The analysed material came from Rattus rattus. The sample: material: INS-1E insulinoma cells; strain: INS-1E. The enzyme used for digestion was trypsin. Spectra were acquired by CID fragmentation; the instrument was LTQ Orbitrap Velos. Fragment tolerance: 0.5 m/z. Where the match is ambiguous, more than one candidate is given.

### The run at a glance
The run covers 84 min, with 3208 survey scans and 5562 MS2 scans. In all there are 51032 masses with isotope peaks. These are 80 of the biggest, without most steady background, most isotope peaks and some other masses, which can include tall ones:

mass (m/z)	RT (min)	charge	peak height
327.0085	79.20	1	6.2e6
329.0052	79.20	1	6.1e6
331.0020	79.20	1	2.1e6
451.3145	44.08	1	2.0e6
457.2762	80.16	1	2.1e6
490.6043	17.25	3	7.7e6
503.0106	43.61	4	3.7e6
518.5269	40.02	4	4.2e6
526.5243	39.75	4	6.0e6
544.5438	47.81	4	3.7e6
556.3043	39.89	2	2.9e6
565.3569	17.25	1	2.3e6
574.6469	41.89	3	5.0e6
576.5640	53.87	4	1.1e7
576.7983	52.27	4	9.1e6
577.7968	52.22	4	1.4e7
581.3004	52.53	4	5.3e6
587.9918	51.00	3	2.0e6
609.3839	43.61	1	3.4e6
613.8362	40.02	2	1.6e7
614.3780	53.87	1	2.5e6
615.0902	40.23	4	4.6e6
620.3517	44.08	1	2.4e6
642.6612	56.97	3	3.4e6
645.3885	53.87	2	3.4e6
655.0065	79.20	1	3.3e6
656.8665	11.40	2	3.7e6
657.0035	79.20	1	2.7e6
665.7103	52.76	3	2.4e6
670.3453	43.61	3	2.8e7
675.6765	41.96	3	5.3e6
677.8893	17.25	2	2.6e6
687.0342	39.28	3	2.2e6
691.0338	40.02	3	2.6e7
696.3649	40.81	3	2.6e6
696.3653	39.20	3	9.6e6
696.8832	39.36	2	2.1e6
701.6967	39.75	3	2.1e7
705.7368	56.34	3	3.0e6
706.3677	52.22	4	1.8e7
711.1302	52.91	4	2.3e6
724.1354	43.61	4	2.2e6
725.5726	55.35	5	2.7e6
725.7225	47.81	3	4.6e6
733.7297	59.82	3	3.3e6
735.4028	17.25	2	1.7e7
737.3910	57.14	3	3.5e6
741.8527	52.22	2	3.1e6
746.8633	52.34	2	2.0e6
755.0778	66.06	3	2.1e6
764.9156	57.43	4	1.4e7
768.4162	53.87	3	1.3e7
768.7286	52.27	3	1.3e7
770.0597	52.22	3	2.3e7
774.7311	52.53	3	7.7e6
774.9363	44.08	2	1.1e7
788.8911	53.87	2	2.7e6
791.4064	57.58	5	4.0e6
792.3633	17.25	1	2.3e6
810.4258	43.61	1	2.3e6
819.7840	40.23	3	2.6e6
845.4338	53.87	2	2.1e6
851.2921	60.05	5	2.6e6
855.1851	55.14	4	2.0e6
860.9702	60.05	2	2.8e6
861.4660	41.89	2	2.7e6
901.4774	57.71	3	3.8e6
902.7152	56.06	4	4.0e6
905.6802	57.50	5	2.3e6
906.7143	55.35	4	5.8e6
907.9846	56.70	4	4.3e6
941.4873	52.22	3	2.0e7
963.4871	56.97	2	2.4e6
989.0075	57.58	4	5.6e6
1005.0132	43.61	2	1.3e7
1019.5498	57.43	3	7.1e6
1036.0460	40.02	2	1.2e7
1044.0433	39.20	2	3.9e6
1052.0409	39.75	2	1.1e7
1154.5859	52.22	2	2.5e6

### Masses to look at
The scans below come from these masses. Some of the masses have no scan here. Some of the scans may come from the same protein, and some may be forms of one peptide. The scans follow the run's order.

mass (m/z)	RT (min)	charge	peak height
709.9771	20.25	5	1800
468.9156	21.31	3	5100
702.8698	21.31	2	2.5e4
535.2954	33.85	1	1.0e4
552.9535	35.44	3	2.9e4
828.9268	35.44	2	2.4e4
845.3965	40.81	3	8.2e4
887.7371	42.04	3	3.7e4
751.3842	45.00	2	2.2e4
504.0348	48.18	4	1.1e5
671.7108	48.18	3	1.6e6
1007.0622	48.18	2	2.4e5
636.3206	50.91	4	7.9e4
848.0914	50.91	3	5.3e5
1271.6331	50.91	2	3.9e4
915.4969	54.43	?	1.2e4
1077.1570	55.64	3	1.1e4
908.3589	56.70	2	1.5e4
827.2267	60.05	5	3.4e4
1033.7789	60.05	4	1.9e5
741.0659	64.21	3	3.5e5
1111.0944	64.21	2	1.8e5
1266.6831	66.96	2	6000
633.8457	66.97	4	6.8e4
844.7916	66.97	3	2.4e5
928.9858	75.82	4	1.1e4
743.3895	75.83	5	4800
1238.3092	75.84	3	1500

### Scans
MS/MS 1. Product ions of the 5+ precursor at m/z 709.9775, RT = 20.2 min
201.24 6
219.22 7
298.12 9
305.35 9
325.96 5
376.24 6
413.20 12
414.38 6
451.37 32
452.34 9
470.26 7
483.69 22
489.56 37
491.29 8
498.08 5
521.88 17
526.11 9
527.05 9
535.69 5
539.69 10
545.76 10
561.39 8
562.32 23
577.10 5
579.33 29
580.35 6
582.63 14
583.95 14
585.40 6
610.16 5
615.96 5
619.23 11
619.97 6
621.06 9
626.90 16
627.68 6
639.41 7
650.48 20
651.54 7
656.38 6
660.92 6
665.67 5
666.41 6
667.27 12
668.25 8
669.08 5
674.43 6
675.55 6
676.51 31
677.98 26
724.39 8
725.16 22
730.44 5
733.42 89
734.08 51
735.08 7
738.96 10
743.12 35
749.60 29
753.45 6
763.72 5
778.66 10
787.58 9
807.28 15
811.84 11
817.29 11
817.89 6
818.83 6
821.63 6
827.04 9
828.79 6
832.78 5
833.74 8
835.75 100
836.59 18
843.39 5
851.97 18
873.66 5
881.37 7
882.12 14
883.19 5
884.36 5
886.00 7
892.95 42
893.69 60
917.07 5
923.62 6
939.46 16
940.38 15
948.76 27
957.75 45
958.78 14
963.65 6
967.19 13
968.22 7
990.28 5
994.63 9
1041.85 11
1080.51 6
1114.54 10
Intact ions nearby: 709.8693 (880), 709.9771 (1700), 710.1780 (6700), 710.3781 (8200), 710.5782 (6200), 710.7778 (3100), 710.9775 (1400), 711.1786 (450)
Proposed peptide: [iTRAQ8plex]-ADAGK[iTRAQ8plex]DANNPAENGDAK[iTRAQ8plex]TDQAQK[iTRAQ8plex]
Assignment confidence: 0.90
Next best: none close
From: Non-histone chromosomal protein HMG-17 (ENSRNOG00000068549, A0A8I6AC51, Rattus norvegicus)
Assignments: 376.24 b1, 451.37 y1, 452.34 y1 iso1, 491.29 b2, 561.39 y2-H2O, 562.32 b3, 579.33 y2, 580.35 y2 iso1, 583.95 b6++, 619.23 b4 or b7++, 650.48 y3, 651.54 y3 iso1, 676.51 b8++, 733.42 b9++, 749.60 y8++, 778.66 y4, 835.75 y10++, 882.12 b12++, 892.95 y11++, 893.69 y5, 994.63 y6

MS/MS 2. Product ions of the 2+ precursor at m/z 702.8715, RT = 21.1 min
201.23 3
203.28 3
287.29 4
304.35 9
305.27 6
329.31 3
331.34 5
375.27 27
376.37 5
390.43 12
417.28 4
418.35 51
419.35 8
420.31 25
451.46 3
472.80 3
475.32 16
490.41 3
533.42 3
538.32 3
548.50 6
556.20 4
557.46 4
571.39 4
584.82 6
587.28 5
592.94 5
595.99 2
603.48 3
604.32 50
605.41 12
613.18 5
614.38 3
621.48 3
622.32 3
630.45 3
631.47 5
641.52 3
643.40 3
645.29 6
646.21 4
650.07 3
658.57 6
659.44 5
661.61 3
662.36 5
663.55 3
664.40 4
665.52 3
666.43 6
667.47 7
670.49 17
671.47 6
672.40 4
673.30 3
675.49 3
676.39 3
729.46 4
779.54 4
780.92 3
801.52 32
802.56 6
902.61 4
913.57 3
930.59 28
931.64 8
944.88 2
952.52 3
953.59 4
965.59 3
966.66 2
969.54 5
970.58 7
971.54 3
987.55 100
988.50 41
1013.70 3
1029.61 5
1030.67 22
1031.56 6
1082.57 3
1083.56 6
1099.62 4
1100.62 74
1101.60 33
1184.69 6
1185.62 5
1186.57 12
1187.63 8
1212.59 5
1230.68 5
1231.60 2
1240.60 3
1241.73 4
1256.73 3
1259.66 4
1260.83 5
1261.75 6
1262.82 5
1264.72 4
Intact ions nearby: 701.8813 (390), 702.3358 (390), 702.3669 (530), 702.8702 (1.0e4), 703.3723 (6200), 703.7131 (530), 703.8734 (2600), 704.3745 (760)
Proposed peptide: [iTRAQ8plex]-LGPNDNDTVR
Assignment confidence: 0.99
Next best: none close
From: HECT-type E3 ubiquitin transferase (Smurf2, A0A8I5ZUV2, Rattus norvegicus)
Assignments: 375.27 y3, 376.37 y3 iso1, 390.43 a1, 418.35 b1, 419.35 b1 iso1, 475.32 b2, 490.41 y4, 604.32 y5, 605.41 y5 iso1, 658.57 a4, 801.52 b5, 802.56 b5 iso1, 930.59 y8, 931.64 y8 iso1, 969.54 y9-H2O, 987.55 y9, 988.50 y9 iso1, 1030.67 b7, 1031.56 b7 iso1, 1212.59 b9-H2O, 1230.68 b9, 1231.60 b9 iso1

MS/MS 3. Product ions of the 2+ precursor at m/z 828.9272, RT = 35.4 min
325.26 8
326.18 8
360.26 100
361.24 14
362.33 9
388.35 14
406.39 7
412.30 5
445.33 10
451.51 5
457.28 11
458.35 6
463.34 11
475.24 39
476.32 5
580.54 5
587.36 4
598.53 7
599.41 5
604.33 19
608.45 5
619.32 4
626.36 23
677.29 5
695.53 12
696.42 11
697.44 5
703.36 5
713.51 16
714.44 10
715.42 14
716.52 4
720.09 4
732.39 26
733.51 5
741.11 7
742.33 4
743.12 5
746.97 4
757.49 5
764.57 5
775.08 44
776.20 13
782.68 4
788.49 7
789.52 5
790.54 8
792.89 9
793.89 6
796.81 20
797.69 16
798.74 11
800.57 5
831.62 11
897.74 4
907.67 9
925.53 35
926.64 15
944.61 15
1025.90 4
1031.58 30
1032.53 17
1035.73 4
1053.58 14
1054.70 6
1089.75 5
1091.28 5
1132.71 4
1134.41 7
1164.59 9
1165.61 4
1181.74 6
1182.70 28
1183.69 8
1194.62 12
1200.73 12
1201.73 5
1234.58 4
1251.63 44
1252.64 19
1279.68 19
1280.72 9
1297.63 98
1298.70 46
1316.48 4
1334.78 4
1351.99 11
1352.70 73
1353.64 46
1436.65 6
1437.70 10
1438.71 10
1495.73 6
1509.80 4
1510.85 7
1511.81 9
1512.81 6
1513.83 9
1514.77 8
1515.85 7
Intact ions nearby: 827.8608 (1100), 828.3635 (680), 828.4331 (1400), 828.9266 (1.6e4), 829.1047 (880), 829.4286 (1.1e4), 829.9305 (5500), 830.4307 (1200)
Proposed peptide: [iTRAQ8plex]-TGYSLVQEN[Deamidated]GQR
Assignment confidence: 0.98
Next best: none close
From: APOBEC1 complementation factor (A1cf, Q923K9, Rattus norvegicus)
Assignments: 360.26 y3, 361.24 y3 iso1, 406.39 b1, 445.33 b2-H2O, 457.28 y4-H2O, 463.34 b2, 475.24 y4, 476.32 y4 iso1, 587.36 y5-NH3, 604.33 y5, 608.45 b3-H2O, 626.36 b3, 695.53 b4-H2O, 713.51 b4, 715.42 y6-NH3, 716.52 y6-NH3 iso1, 732.39 y6, 733.51 y6 iso1, 925.53 b6, 926.64 b6 iso1, 944.61 y8, 1031.58 y9, 1032.53 y9 iso1, 1035.73 b7-H2O, 1053.58 b7, 1054.70 b7 iso1, 1164.59 b8-H2O, 1182.70 b8, 1183.69 b8 iso1, 1194.62 y10, 1234.58 y11-NH3, 1251.63 y11, 1252.64 y11 iso1, 1279.68 b9-H2O, 1297.63 b9, 1298.70 b9 iso1

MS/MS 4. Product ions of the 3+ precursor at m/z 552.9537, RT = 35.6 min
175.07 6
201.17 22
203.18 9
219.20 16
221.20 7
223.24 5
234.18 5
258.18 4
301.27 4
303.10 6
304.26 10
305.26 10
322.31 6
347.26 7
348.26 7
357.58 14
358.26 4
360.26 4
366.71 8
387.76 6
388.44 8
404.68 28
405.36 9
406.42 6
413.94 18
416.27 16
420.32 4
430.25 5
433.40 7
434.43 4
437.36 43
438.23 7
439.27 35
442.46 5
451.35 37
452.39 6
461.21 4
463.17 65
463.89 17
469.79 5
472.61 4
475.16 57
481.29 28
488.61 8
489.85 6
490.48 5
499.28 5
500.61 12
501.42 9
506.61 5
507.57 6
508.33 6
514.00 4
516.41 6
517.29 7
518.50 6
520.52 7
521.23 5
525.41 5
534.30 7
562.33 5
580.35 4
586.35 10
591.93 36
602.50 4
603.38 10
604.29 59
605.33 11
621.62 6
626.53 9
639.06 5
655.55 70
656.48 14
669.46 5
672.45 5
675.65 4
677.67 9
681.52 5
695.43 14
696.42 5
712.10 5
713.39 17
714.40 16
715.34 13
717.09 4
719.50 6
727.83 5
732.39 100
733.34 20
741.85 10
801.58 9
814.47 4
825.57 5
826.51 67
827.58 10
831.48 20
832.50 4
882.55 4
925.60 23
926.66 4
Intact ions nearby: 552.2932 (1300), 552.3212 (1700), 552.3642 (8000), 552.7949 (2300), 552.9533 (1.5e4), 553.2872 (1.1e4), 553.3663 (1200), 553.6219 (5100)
The same neutral mass as scan 3, in a different charge state and at about the same time. The peaks in common include scan 3's b4, b6, y3, y4, y5 and y6.
Proposed peptide: [iTRAQ8plex]-TGYSLVQEN[Deamidated]GQR
Assignment confidence: 0.95
Next best: none close
From: APOBEC1 complementation factor (A1cf, Q923K9, Rattus norvegicus)
Assignments: 175.07 y1, 360.26 y3, 366.71 y6++, 413.94 b5++, 416.27 y7++, 463.17 b6++ or b2, 475.16 y4, 586.35 y5-H2O, 591.93 b8++, 604.29 y5, 605.33 y5 iso1, 626.53 y11++ or b3, 695.43 b4-H2O, 696.42 b4-H2O iso1, 713.39 b4, 732.39 y6, 733.34 y6 iso1, 741.85 b11++, 826.51 b5, 827.58 b5 iso1, 831.48 y7, 832.50 y7 iso1, 925.60 b6, 926.66 b6 iso1

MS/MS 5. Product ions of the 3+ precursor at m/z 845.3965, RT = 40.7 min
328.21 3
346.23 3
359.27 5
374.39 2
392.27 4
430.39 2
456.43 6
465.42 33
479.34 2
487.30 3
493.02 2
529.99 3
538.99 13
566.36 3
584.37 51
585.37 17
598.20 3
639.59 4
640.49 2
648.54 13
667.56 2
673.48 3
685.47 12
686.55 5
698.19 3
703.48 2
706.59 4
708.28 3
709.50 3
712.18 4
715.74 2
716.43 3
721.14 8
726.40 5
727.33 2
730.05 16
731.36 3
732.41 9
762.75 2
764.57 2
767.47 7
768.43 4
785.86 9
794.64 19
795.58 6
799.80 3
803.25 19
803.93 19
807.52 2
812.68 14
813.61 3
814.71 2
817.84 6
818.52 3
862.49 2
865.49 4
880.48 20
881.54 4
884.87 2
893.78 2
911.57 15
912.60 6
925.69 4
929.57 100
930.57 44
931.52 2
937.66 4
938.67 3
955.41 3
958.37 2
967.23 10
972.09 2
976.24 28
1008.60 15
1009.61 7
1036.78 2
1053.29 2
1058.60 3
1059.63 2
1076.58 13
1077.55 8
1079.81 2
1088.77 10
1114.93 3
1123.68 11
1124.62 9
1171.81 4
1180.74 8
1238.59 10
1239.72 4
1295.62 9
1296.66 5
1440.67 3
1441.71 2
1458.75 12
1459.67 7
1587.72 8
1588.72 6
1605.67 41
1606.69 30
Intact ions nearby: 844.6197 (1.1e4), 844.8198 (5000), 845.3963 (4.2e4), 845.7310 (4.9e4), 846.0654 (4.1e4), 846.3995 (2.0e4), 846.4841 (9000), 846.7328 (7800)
Proposed peptide: [iTRAQ8plex]-SSSSNLGADDGYM[Oxidation]PM[Oxidation]TPGAALR
Assignment confidence: 0.99
Next best: none close
From: Insulin receptor substrate 2 (Irs2, F1MAL5, Rattus norvegicus)
Assignments: 359.27 y3, 392.27 b1, 430.39 y4, 465.42 y9++, 479.34 b2, 487.30 y5, 538.99 y10++, 584.37 y6, 585.37 y6 iso1, 648.54 b11++, 685.47 y7, 686.55 y7 iso1, 706.59 y13++, 721.14 b12-H2O++, 730.05 b12++, 767.47 b5, 768.43 b5 iso1, 794.64 b13-H2O++, 803.25 b13++, 862.49 b6-H2O, 880.48 b6, 881.54 b6 iso1, 911.57 y9-H2O, 929.57 y9, 930.57 y9 iso1, 937.66 b7, 938.67 b7 iso1, 967.23 b16-H2O++, 976.24 b16++ or y19-H2O++, 1008.60 b8, 1009.61 b8 iso1, 1058.60 y10-H2O, 1076.58 y10, 1077.55 y10 iso1, 1088.77 b19++, 1123.68 b9, 1124.62 b9 iso1, 1180.74 b21++, 1238.59 b10, 1295.62 b11, 1440.67 b12-H2O, 1458.75 b12, 1459.67 b12 iso1, 1587.72 b13-H2O, 1605.67 b13, 1606.69 b13 iso1

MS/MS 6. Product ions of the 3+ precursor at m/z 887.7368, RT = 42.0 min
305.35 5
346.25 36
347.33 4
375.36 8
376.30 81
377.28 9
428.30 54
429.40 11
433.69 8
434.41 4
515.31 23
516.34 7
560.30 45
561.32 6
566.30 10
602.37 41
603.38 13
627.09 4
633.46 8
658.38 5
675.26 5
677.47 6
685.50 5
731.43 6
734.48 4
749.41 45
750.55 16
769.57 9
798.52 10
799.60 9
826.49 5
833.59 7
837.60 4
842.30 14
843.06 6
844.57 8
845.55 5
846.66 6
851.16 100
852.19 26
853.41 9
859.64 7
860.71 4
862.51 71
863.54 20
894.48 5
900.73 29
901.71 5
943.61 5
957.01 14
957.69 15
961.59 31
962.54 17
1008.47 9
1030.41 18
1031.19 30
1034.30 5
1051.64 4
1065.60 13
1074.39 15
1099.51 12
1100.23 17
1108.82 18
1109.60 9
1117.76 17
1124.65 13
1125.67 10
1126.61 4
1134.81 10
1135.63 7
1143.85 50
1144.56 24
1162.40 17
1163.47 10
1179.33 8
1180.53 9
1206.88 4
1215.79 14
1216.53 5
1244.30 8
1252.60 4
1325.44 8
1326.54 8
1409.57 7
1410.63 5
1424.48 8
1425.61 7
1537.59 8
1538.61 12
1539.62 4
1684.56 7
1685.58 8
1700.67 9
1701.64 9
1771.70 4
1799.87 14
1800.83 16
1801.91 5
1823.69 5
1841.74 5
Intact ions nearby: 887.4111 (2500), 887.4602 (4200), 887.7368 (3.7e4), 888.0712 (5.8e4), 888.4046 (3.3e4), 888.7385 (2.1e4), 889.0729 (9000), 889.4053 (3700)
Proposed peptide: [iTRAQ8plex]-APC[Carbamidomethyl]TC[Carbamidomethyl]GGGDNDQYVLM[Oxidation]SSPVGR
Assignment confidence: 0.99
Next best: none close
From: Insulin receptor substrate 2 (Irs2, F1MAL5, Rattus norvegicus)
Assignments: 375.36 y7++, 376.30 b1, 377.28 b1 iso1, 428.30 y4, 429.40 y4 iso1, 515.31 y5, 516.34 y5 iso1, 602.37 y6, 603.38 y6 iso1, 627.09 y11++, 633.46 b3, 731.43 y7-H2O, 734.48 b4, 749.41 y7, 750.55 y7 iso1, 769.57 b12++, 844.57 y8-H2O, 851.16 b13++, 862.51 y8, 863.54 y8 iso1, 894.48 b5, 900.73 b14++, 943.61 y9-H2O, 957.01 b15++, 961.59 y9, 962.54 y9 iso1, 1008.47 b7, 1030.41 b16++, 1065.60 b8, 1074.39 b17++, 1117.76 b18++, 1124.65 y10, 1125.67 y10 iso1, 1143.85 y21++, 1180.53 b9, 1215.79 b20++, 1244.30 b21++, 1252.60 y11, 1409.57 b11, 1410.63 b11 iso1, 1537.59 b12, 1700.67 b13, 1701.64 b13 iso1, 1799.87 b14, 1800.83 b14 iso1

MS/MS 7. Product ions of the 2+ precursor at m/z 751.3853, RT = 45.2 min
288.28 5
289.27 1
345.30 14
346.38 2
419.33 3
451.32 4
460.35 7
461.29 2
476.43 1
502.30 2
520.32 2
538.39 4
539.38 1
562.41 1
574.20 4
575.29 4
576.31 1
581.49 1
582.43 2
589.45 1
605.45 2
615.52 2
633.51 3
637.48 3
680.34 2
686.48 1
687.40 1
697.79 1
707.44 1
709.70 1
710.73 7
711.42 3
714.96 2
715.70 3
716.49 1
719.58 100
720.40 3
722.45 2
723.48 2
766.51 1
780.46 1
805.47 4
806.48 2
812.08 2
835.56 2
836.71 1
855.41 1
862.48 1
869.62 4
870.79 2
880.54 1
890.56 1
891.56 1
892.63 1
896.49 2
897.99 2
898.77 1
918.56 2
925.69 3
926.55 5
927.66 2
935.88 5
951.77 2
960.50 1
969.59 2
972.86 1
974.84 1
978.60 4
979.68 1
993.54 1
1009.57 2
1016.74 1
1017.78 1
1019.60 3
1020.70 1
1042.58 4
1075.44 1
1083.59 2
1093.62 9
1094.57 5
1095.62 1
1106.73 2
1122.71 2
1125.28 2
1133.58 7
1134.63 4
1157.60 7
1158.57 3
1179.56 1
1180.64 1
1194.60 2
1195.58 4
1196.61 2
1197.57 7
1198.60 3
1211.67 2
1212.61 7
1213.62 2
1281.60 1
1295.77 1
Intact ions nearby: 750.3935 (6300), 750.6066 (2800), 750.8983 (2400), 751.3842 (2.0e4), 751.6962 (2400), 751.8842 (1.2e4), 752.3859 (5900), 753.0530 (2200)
Proposed peptide: [iTRAQ8plex]-NTIM[Oxidation]FDDIGR
Assignment confidence: 0.90
Next best: none close
From: Ubiquitin-like domain-containing CTD phosphatase 1 (Ublcp1, Q5FWT7, Rattus norvegicus)
Assignments: 288.28 y5++, 345.30 y3, 419.33 b1, 460.35 y4, 461.29 y4 iso1, 520.32 b2, 633.51 b3, 722.45 y6, 1042.58 b6, 1157.60 b7, 1158.57 b7 iso1

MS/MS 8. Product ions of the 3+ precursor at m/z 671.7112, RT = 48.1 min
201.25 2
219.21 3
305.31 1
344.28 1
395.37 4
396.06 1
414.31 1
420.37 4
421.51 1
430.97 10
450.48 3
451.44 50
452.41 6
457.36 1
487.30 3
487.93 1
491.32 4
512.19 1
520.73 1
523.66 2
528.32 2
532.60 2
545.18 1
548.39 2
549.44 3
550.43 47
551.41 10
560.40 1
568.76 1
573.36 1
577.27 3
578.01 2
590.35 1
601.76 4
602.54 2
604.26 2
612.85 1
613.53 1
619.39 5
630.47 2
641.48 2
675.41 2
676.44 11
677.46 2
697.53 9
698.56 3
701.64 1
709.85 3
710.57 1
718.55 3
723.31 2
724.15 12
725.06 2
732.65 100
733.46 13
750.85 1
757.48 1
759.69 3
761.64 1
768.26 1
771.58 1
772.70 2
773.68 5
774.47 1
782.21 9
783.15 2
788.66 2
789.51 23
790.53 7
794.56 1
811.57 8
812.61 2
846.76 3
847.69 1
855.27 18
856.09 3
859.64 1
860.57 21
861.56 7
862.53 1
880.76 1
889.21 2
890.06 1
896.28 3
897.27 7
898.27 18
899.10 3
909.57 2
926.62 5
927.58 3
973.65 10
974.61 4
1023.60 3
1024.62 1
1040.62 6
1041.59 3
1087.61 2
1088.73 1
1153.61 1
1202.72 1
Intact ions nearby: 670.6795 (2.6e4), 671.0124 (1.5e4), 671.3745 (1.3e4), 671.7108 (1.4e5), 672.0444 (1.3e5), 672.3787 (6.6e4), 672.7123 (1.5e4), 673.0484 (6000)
Proposed peptide: [iTRAQ8plex]-DAGAGIALNDNFVK[iTRAQ8plex]
Assignment confidence: 0.99
Next best: none close
From: Glyceraldehyde-3-phosphate dehydrogenase (Gapdh, P04797, Rattus norvegicus)
Assignments: 420.37 b1, 421.51 b1 iso1, 430.97 b7++, 451.44 y1, 452.41 y1 iso1, 487.30 b8++, 491.32 b2, 550.43 y2, 551.41 y2 iso1, 619.39 b4, 676.44 b5, 677.46 b5 iso1, 697.53 y3, 698.56 y3 iso1, 732.65 b12++, 782.21 b13++, 789.51 b6, 790.53 b6 iso1, 811.57 y4, 812.61 y4 iso1, 860.57 b7, 861.56 b7 iso1, 926.62 y5, 927.58 y5 iso1, 973.65 b8, 974.61 b8 iso1, 1023.60 y6-NH3, 1024.62 y6-NH3 iso1, 1040.62 y6, 1041.59 y6 iso1

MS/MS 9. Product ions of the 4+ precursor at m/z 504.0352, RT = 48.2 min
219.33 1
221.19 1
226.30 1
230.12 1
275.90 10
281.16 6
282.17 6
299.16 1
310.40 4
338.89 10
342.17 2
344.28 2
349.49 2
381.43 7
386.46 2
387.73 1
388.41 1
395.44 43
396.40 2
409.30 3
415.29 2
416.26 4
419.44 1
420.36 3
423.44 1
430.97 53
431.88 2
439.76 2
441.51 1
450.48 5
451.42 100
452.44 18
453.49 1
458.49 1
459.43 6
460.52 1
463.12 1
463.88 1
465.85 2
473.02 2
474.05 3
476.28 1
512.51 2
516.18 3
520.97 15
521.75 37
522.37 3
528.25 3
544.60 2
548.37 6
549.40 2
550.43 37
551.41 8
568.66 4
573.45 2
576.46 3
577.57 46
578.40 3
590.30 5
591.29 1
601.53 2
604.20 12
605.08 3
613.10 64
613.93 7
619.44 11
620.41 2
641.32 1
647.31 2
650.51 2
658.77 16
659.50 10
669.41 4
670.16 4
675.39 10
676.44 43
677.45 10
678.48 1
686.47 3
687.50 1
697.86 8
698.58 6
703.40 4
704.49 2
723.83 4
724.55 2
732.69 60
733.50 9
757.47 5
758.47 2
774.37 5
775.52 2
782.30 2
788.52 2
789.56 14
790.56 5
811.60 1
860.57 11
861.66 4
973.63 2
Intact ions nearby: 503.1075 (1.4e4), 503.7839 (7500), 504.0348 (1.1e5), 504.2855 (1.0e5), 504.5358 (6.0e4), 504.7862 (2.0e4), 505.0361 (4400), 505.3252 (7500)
The same neutral mass as scan 8, in a different charge state and at about the same time. Recurring here: that scan's b4, b5, b6, b7, b7++, b12++, y1 and y2.
Proposed peptide: [iTRAQ8plex]-DAGAGIALNDNFVK[iTRAQ8plex]
Assignment confidence: 0.99
Next best: none close
From: Glyceraldehyde-3-phosphate dehydrogenase (Gapdh, P04797, Rattus norvegicus)
Assignments: 275.90 y2++, 338.89 b5++, 395.44 b6++, 420.36 b1, 430.97 b7++, 451.42 y1, 452.44 y1 iso1, 520.97 y6++, 548.37 b3, 549.40 b3 iso1, 550.43 y2, 551.41 y2 iso1, 577.57 y7++, 613.10 y8++, 619.44 b4, 620.41 b4 iso1, 658.77 b11++, 676.44 b5, 677.45 b5 iso1, 732.69 b12++, 789.56 b6, 790.56 b6 iso1, 860.57 b7, 861.66 b7 iso1

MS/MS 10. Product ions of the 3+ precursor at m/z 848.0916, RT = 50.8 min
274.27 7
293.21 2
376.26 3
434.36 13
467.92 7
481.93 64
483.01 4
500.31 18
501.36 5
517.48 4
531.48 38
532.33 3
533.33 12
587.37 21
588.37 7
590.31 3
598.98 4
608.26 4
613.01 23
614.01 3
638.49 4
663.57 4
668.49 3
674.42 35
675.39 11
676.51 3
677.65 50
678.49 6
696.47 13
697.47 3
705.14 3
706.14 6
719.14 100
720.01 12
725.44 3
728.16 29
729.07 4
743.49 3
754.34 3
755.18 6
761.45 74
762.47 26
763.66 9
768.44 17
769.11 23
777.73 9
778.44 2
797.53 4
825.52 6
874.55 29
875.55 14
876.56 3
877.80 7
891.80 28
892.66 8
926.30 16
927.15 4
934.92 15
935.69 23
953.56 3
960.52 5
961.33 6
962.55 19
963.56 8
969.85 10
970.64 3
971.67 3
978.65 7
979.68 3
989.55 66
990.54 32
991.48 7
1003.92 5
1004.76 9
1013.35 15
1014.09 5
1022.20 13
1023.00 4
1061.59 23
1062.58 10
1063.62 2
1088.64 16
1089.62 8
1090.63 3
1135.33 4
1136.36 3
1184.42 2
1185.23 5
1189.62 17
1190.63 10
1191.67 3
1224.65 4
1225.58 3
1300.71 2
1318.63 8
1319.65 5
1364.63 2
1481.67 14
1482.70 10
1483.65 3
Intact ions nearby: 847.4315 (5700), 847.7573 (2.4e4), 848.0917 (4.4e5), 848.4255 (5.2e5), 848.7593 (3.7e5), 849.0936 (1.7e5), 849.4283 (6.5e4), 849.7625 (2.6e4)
Proposed peptide: [iTRAQ8plex]-EVYEHVYETVDISSSPEVR
Assignment confidence: 0.99
Next best: none close
From: Protein lin-7 homolog C (Lin7c, Q792I0, Rattus norvegicus)
Assignments: 274.27 y2, 434.36 b1, 481.93 b5++, 500.31 y4, 501.36 y4 iso1, 531.48 b6++, 533.33 b2, 587.37 y5, 588.37 y5 iso1, 613.01 b7++, 668.49 a3, 674.42 y6, 675.39 y6 iso1, 677.65 b8++, 696.47 b3, 697.47 b3 iso1, 719.14 b9-H2O++, 728.16 b9++, 743.49 y7-H2O, 761.45 y7, 762.47 y7 iso1, 768.44 b10-H2O++, 777.73 b10++, 797.53 a4, 825.52 b4, 874.55 y8, 875.55 y8 iso1, 891.80 b12++, 926.30 b13-H2O++, 934.92 b13++, 962.55 b5, 963.56 b5 iso1, 978.65 b14++, 989.55 y9, 990.54 y9 iso1, 1013.35 b15-H2O++, 1022.20 b15++, 1061.59 b6, 1062.58 b6 iso1, 1088.64 y10, 1089.62 y10 iso1, 1189.62 y11, 1190.63 y11 iso1, 1224.65 b7, 1225.58 b7 iso1, 1300.71 y12-H2O, 1318.63 y12, 1319.65 y12 iso1, 1481.67 y13, 1482.70 y13 iso1

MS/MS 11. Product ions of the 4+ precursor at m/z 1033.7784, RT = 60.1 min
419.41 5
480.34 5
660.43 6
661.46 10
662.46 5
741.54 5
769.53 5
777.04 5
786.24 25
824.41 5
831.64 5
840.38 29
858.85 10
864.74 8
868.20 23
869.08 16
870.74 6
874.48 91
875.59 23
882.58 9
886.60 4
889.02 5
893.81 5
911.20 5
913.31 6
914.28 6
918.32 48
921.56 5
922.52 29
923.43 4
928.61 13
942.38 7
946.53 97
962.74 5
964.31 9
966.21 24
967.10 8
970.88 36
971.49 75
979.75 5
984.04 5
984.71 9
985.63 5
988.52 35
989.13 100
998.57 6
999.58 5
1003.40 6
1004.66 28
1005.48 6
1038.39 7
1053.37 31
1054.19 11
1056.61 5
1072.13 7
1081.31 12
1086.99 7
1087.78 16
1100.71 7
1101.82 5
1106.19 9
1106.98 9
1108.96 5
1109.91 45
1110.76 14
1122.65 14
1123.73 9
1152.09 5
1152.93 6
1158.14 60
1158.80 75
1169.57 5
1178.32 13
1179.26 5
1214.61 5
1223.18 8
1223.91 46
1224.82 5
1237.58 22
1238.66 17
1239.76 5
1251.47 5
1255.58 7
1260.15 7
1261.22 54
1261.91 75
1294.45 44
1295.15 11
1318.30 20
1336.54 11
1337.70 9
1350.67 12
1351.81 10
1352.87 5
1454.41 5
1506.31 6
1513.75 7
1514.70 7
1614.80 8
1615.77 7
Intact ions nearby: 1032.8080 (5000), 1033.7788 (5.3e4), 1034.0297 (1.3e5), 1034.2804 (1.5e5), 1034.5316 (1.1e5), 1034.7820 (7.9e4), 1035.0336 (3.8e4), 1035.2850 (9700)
Proposed peptide: [iTRAQ8plex]-NIQVDSPYDISRAPDELHYTYLDTFGRPVIVAY
Assignment confidence: 0.99
Next best: none close
From: Dolichyl-diphosphooligosaccharide--protein glycosyltransferase subunit 1 (Rpn1, P07153, Rattus norvegicus)
Assignments: 419.41 b1, 660.43 b3, 661.46 y6, 662.46 y6 iso1, 840.38 b19+++, 874.48 y8 or b5, 882.58 b13++, 971.49 y25+++, 988.52 b15++, 1053.37 b16++, 1106.19 b26+++, 1109.91 b17++, 1122.65 y10, 1123.73 y10 iso1, 1158.14 b27+++ or y30+++, 1178.32 b18++, 1237.58 y11, 1238.66 y11 iso1, 1261.22 b30+++, 1294.45 b31+++, 1336.54 b9, 1337.70 b9 iso1, 1350.67 y12, 1351.81 y12 iso1, 1513.75 y13, 1514.70 y13 iso1, 1614.80 y14, 1615.77 y14 iso1

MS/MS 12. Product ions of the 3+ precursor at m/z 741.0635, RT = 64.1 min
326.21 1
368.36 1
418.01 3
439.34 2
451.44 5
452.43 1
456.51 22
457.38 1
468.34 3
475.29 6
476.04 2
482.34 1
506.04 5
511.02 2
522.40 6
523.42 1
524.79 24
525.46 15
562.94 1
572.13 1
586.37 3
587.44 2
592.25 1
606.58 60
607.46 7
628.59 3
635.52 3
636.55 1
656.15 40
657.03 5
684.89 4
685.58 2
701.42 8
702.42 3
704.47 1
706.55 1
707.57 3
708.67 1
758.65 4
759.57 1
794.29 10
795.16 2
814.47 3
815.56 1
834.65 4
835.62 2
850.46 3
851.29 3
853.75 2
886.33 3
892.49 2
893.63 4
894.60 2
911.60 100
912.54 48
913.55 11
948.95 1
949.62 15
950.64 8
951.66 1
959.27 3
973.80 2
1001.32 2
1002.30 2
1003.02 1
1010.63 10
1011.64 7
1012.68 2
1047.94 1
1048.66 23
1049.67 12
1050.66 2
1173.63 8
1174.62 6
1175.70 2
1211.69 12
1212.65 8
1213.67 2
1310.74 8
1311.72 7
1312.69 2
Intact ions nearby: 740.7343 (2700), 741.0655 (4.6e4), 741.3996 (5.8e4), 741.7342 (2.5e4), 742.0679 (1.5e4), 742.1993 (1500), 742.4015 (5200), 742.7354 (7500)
Proposed peptide: [iTRAQ8plex]-YGPIVDVYVPLDFYTR
Assignment confidence: 0.99
Next best: none close
From: Serine and arginine rich splicing factor 10 (Srsf10, A0A8I6A795, Rattus norvegicus)
Assignments: 456.51 y7++, 468.34 b1, 506.04 y8++, 524.79 b7++, 525.46 b2, 586.37 y4, 606.58 b8++, 656.15 b9++, 701.42 y5, 702.42 y5 iso1, 814.47 y6, 815.56 y6 iso1, 834.65 b5, 835.62 b5 iso1, 911.60 y7, 912.54 y7 iso1, 949.62 b6, 950.64 b6 iso1, 1010.63 y8, 1011.64 y8 iso1, 1048.66 b7, 1049.67 b7 iso1, 1173.63 y9, 1174.62 y9 iso1, 1211.69 b8, 1212.65 b8 iso1, 1310.74 b9, 1311.72 b9 iso1

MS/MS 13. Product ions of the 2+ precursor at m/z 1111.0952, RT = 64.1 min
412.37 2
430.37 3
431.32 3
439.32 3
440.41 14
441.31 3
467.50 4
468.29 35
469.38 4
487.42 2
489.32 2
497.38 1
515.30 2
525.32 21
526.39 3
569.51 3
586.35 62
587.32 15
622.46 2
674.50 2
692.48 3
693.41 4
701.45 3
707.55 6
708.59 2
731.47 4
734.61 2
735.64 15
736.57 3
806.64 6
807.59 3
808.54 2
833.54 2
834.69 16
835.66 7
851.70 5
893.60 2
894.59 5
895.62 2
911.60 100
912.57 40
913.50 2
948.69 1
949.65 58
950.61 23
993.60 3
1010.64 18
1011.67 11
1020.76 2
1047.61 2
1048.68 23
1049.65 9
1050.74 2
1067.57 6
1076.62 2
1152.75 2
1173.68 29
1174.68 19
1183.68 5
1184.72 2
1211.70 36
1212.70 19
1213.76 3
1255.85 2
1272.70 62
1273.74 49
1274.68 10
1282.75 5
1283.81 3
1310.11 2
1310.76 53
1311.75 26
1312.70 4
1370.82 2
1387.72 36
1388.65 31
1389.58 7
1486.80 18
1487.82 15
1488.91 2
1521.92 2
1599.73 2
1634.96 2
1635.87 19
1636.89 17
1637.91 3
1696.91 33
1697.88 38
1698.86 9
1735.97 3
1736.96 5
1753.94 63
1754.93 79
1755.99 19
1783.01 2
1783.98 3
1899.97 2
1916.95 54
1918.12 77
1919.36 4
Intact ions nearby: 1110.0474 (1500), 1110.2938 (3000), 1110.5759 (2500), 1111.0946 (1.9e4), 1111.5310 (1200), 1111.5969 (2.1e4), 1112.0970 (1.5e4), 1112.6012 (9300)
The same neutral mass as scan 12, in a different charge state and at about the same time. Recurring here: that scan's b7, b8, b9, y4, y5, y7, y8 and y9.
Proposed peptide: [iTRAQ8plex]-YGPIVDVYVPLDFYTR
Assignment confidence: 0.99
Next best: none close
From: Serine and arginine rich splicing factor 10 (Srsf10, A0A8I6A795, Rattus norvegicus)
Assignments: 439.32 y3, 440.41 a1, 468.29 b1, 469.38 b1 iso1, 497.38 a2, 525.32 b2, 526.39 b2 iso1, 586.35 y4, 587.32 y4 iso1, 622.46 b3, 701.45 y5, 707.55 a4, 735.64 b4 or y12-NH3++, 806.64 a5, 834.69 b5, 835.66 b5 iso1, 911.60 y7, 912.57 y7 iso1, 949.65 b6, 950.61 b6 iso1, 993.60 y8-NH3, 1010.64 y8, 1011.67 y8 iso1, 1020.76 a7, 1048.68 b7, 1049.65 b7 iso1, 1173.68 y9, 1174.68 y9 iso1, 1183.68 a8, 1211.70 b8, 1212.70 b8 iso1, 1272.70 y10, 1273.74 y10 iso1, 1282.75 a9, 1310.76 b9, 1311.75 b9 iso1, 1387.72 y11, 1388.65 y11 iso1, 1486.80 y12, 1487.82 y12 iso1, 1599.73 y13, 1635.87 b12, 1636.89 b12 iso1, 1696.91 y14, 1697.88 y14 iso1, 1735.97 y15-H2O, 1736.96 y15-NH3, 1753.94 y15, 1783.01 b13, 1783.98 b13 iso1

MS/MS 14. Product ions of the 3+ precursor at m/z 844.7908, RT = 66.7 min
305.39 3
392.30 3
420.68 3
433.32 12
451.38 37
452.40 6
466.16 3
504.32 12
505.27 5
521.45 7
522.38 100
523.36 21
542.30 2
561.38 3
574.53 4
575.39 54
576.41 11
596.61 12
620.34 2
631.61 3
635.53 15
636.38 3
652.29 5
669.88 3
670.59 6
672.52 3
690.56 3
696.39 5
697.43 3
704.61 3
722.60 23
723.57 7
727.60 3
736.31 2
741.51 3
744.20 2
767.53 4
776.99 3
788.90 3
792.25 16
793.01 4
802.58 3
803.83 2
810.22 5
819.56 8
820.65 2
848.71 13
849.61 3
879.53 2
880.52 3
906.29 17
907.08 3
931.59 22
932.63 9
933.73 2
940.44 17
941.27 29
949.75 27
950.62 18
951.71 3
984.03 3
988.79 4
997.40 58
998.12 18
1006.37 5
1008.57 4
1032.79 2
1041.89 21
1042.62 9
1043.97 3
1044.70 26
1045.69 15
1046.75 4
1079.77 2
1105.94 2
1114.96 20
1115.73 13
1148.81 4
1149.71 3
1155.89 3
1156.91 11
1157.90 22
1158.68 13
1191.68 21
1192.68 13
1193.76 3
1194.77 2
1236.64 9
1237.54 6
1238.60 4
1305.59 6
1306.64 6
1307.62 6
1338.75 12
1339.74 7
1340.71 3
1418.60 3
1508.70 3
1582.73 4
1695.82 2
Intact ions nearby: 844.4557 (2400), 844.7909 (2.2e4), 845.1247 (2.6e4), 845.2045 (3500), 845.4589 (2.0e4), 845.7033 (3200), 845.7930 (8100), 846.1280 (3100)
Proposed peptide: [iTRAQ8plex]-QAAPC[Carbamidomethyl]VLFFDELDSIAK[iTRAQ8plex]
Assignment confidence: 0.99
Next best: none close
From: Transitional endoplasmic reticulum ATPase (Vcp, P46462, Rattus norvegicus)
Assignments: 433.32 b1, 451.38 y1, 452.40 y1 iso1, 504.32 b2, 505.27 b2 iso1, 522.38 y2, 523.36 y2 iso1, 575.39 b3, 576.41 b3 iso1, 596.61 b8++, 635.53 y3, 636.38 y3 iso1, 669.88 b9++, 672.52 b4, 704.61 y4-H2O, 722.60 y4, 723.57 y4 iso1, 727.60 b10++, 792.25 b11++, 819.56 y5-H2O, 820.65 y5-H2O iso1, 848.71 b12++, 906.29 b13++, 931.59 b6, 940.44 b14-H2O++, 949.75 b14++, 950.62 y6, 951.71 y6 iso1, 997.40 b15-H2O++, 1041.89 b16++ or y16-H2O++, 1044.70 b7, 1045.69 b7 iso1, 1079.77 y7, 1191.68 b8, 1192.68 b8 iso1, 1338.75 b9, 1339.74 b9 iso1

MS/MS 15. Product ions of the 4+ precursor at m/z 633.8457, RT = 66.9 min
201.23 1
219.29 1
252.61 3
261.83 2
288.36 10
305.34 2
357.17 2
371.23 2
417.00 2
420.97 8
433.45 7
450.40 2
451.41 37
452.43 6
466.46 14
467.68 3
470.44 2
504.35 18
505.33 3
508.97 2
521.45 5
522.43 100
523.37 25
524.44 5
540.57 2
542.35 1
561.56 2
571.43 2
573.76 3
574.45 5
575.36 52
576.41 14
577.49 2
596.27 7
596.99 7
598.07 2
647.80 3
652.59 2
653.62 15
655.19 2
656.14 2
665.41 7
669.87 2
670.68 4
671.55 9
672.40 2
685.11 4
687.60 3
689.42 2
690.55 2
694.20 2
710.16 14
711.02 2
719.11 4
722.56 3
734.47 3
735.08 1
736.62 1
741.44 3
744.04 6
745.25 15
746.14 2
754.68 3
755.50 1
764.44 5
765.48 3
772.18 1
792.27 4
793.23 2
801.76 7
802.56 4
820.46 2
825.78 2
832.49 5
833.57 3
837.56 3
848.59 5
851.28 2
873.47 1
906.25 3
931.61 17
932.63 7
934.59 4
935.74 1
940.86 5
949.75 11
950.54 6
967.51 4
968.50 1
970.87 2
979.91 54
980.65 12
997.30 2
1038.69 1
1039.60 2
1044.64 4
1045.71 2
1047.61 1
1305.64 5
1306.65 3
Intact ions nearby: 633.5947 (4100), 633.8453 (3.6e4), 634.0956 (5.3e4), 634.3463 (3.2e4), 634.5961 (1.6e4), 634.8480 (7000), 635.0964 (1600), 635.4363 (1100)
The same neutral mass as scan 14, at another charge and at about the same time. Recurring here: that scan's b3, b6, b7, b12++, b14++, y1, y2 and y4.
Proposed peptide: [iTRAQ8plex]-QAAPC[Carbamidomethyl]VLFFDELDSIAK[iTRAQ8plex]
Assignment confidence: 0.99
Next best: none close
From: Transitional endoplasmic reticulum ATPase (Vcp, P46462, Rattus norvegicus)
Assignments: 288.36 b3++, 451.41 y1, 452.43 y1 iso1, 466.46 b6++, 504.35 b2, 505.33 b2 iso1, 522.43 y2, 523.37 y2 iso1, 575.36 b3, 576.41 b3 iso1, 671.55 y9++, 722.56 y4, 745.25 y10++, 832.49 b5, 833.57 b5 iso1, 837.56 y5, 848.59 b12++, 851.28 y12++, 931.61 b6, 949.75 b14++, 979.91 y14++, 1044.64 b7, 1045.71 b7 iso1

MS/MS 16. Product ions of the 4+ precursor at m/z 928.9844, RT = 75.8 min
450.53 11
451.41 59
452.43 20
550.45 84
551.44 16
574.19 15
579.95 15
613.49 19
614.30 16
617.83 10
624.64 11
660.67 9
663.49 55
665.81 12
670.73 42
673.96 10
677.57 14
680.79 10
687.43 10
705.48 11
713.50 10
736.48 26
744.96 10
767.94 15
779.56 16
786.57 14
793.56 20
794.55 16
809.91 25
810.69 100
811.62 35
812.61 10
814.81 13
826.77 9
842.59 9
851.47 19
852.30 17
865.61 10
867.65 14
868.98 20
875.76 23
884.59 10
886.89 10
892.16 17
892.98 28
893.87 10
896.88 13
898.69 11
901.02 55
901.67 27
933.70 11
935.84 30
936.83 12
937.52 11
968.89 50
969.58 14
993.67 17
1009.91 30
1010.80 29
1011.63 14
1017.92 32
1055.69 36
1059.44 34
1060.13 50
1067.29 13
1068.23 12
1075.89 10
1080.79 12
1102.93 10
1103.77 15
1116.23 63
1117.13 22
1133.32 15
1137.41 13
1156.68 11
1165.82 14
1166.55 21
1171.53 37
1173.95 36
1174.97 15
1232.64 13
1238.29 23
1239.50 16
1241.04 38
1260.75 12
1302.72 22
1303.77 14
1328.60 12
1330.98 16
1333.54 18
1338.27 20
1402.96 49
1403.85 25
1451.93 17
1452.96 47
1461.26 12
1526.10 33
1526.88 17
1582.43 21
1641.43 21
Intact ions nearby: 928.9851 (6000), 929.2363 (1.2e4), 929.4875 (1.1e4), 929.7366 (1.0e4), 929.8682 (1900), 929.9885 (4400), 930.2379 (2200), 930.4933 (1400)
Proposed peptide: [iTRAQ8plex]-VM[Oxidation]AHSSPQSILDDVAM[Oxidation]VLDEEAEVFIVK[iTRAQ8plex]
Assignment confidence: 0.99
Next best: none close
From: RNA-binding protein 25 (Rbm25, A0A8I6GMR5, Rattus norvegicus)
Assignments: 451.41 y1, 452.43 y1 iso1, 550.45 y2, 579.95 b8++, 663.49 y3, 736.48 b11++, 810.69 y4, 811.62 y4 iso1, 851.47 b13++, 901.02 b14++, 933.70 b6, 1059.44 b17++, 1116.23 b18++, 1173.95 b19++, 1238.29 b20++, 1302.72 b21++, 1338.27 b22++, 1402.96 b23++, 1526.10 b25++

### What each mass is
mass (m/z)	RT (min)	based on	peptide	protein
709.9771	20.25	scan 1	[iTRAQ8plex]-ADAGK[iTRAQ8plex]DANNPAENGDAK[iTRAQ8plex]TDQAQK[iTRAQ8plex]	Non-histone chromosomal protein HMG-17 (A0A8I6AC51)
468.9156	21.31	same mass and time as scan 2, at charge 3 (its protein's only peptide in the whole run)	[iTRAQ8plex]-LGPNDNDTVR	Smurf2 (rests on one peptide)
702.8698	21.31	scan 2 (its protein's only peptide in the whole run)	[iTRAQ8plex]-LGPNDNDTVR	Smurf2 (rests on one peptide)
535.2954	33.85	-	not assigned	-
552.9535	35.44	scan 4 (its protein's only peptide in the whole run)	[iTRAQ8plex]-TGYSLVQEN[Deamidated]GQR	A1cf (rests on one peptide)
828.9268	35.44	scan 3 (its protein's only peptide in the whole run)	[iTRAQ8plex]-TGYSLVQEN[Deamidated]GQR	A1cf (rests on one peptide)
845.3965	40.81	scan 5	[iTRAQ8plex]-SSSSNLGADDGYM[Oxidation]PM[Oxidation]TPGAALR	Irs2
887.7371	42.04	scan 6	[iTRAQ8plex]-APC[Carbamidomethyl]TC[Carbamidomethyl]GGGDNDQYVLM[Oxidation]SSPVGR	Irs2
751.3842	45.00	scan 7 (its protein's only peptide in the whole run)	[iTRAQ8plex]-NTIM[Oxidation]FDDIGR	Ublcp1 (rests on one peptide)
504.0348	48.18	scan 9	[iTRAQ8plex]-DAGAGIALNDNFVK[iTRAQ8plex]	Gapdh
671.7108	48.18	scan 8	[iTRAQ8plex]-DAGAGIALNDNFVK[iTRAQ8plex]	Gapdh
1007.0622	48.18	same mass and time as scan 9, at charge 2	[iTRAQ8plex]-DAGAGIALNDNFVK[iTRAQ8plex]	Gapdh
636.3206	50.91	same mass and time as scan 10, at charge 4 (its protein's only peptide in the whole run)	[iTRAQ8plex]-EVYEHVYETVDISSSPEVR	Lin7c (rests on one peptide)
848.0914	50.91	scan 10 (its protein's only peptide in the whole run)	[iTRAQ8plex]-EVYEHVYETVDISSSPEVR	Lin7c (rests on one peptide)
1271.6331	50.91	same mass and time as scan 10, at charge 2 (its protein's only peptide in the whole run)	[iTRAQ8plex]-EVYEHVYETVDISSSPEVR	Lin7c (rests on one peptide)
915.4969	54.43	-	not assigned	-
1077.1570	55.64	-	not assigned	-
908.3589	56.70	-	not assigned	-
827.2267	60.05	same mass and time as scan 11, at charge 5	[iTRAQ8plex]-NIQVDSPYDISRAPDELHYTYLDTFGRPVIVAY	Rpn1
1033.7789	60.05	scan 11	[iTRAQ8plex]-NIQVDSPYDISRAPDELHYTYLDTFGRPVIVAY	Rpn1
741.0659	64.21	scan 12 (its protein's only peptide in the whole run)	[iTRAQ8plex]-YGPIVDVYVPLDFYTR	Srsf10 (rests on one peptide)
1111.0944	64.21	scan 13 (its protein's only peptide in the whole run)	[iTRAQ8plex]-YGPIVDVYVPLDFYTR	Srsf10 (rests on one peptide)
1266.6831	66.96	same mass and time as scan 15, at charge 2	[iTRAQ8plex]-QAAPC[Carbamidomethyl]VLFFDELDSIAK[iTRAQ8plex]	Vcp
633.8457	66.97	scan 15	[iTRAQ8plex]-QAAPC[Carbamidomethyl]VLFFDELDSIAK[iTRAQ8plex]	Vcp
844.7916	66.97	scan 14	[iTRAQ8plex]-QAAPC[Carbamidomethyl]VLFFDELDSIAK[iTRAQ8plex]	Vcp
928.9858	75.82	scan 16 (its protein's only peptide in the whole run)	[iTRAQ8plex]-VM[Oxidation]AHSSPQSILDDVAM[Oxidation]VLDEEAEVFIVK[iTRAQ8plex]	Rbm25 (rests on one peptide)
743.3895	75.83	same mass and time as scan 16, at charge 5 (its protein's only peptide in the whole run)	[iTRAQ8plex]-VM[Oxidation]AHSSPQSILDDVAM[Oxidation]VLDEEAEVFIVK[iTRAQ8plex]	Rbm25 (rests on one peptide)
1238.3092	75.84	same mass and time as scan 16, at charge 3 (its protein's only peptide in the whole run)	[iTRAQ8plex]-VM[Oxidation]AHSSPQSILDDVAM[Oxidation]VLDEEAEVFIVK[iTRAQ8plex]	Rbm25 (rests on one peptide)

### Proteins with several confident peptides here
- Scans 5 and 6: 2 peptides of Insulin receptor substrate 2 (Irs2, F1MAL5, Rattus norvegicus). These scans cover residues 639-660 and 805-826 of its 1327 residues.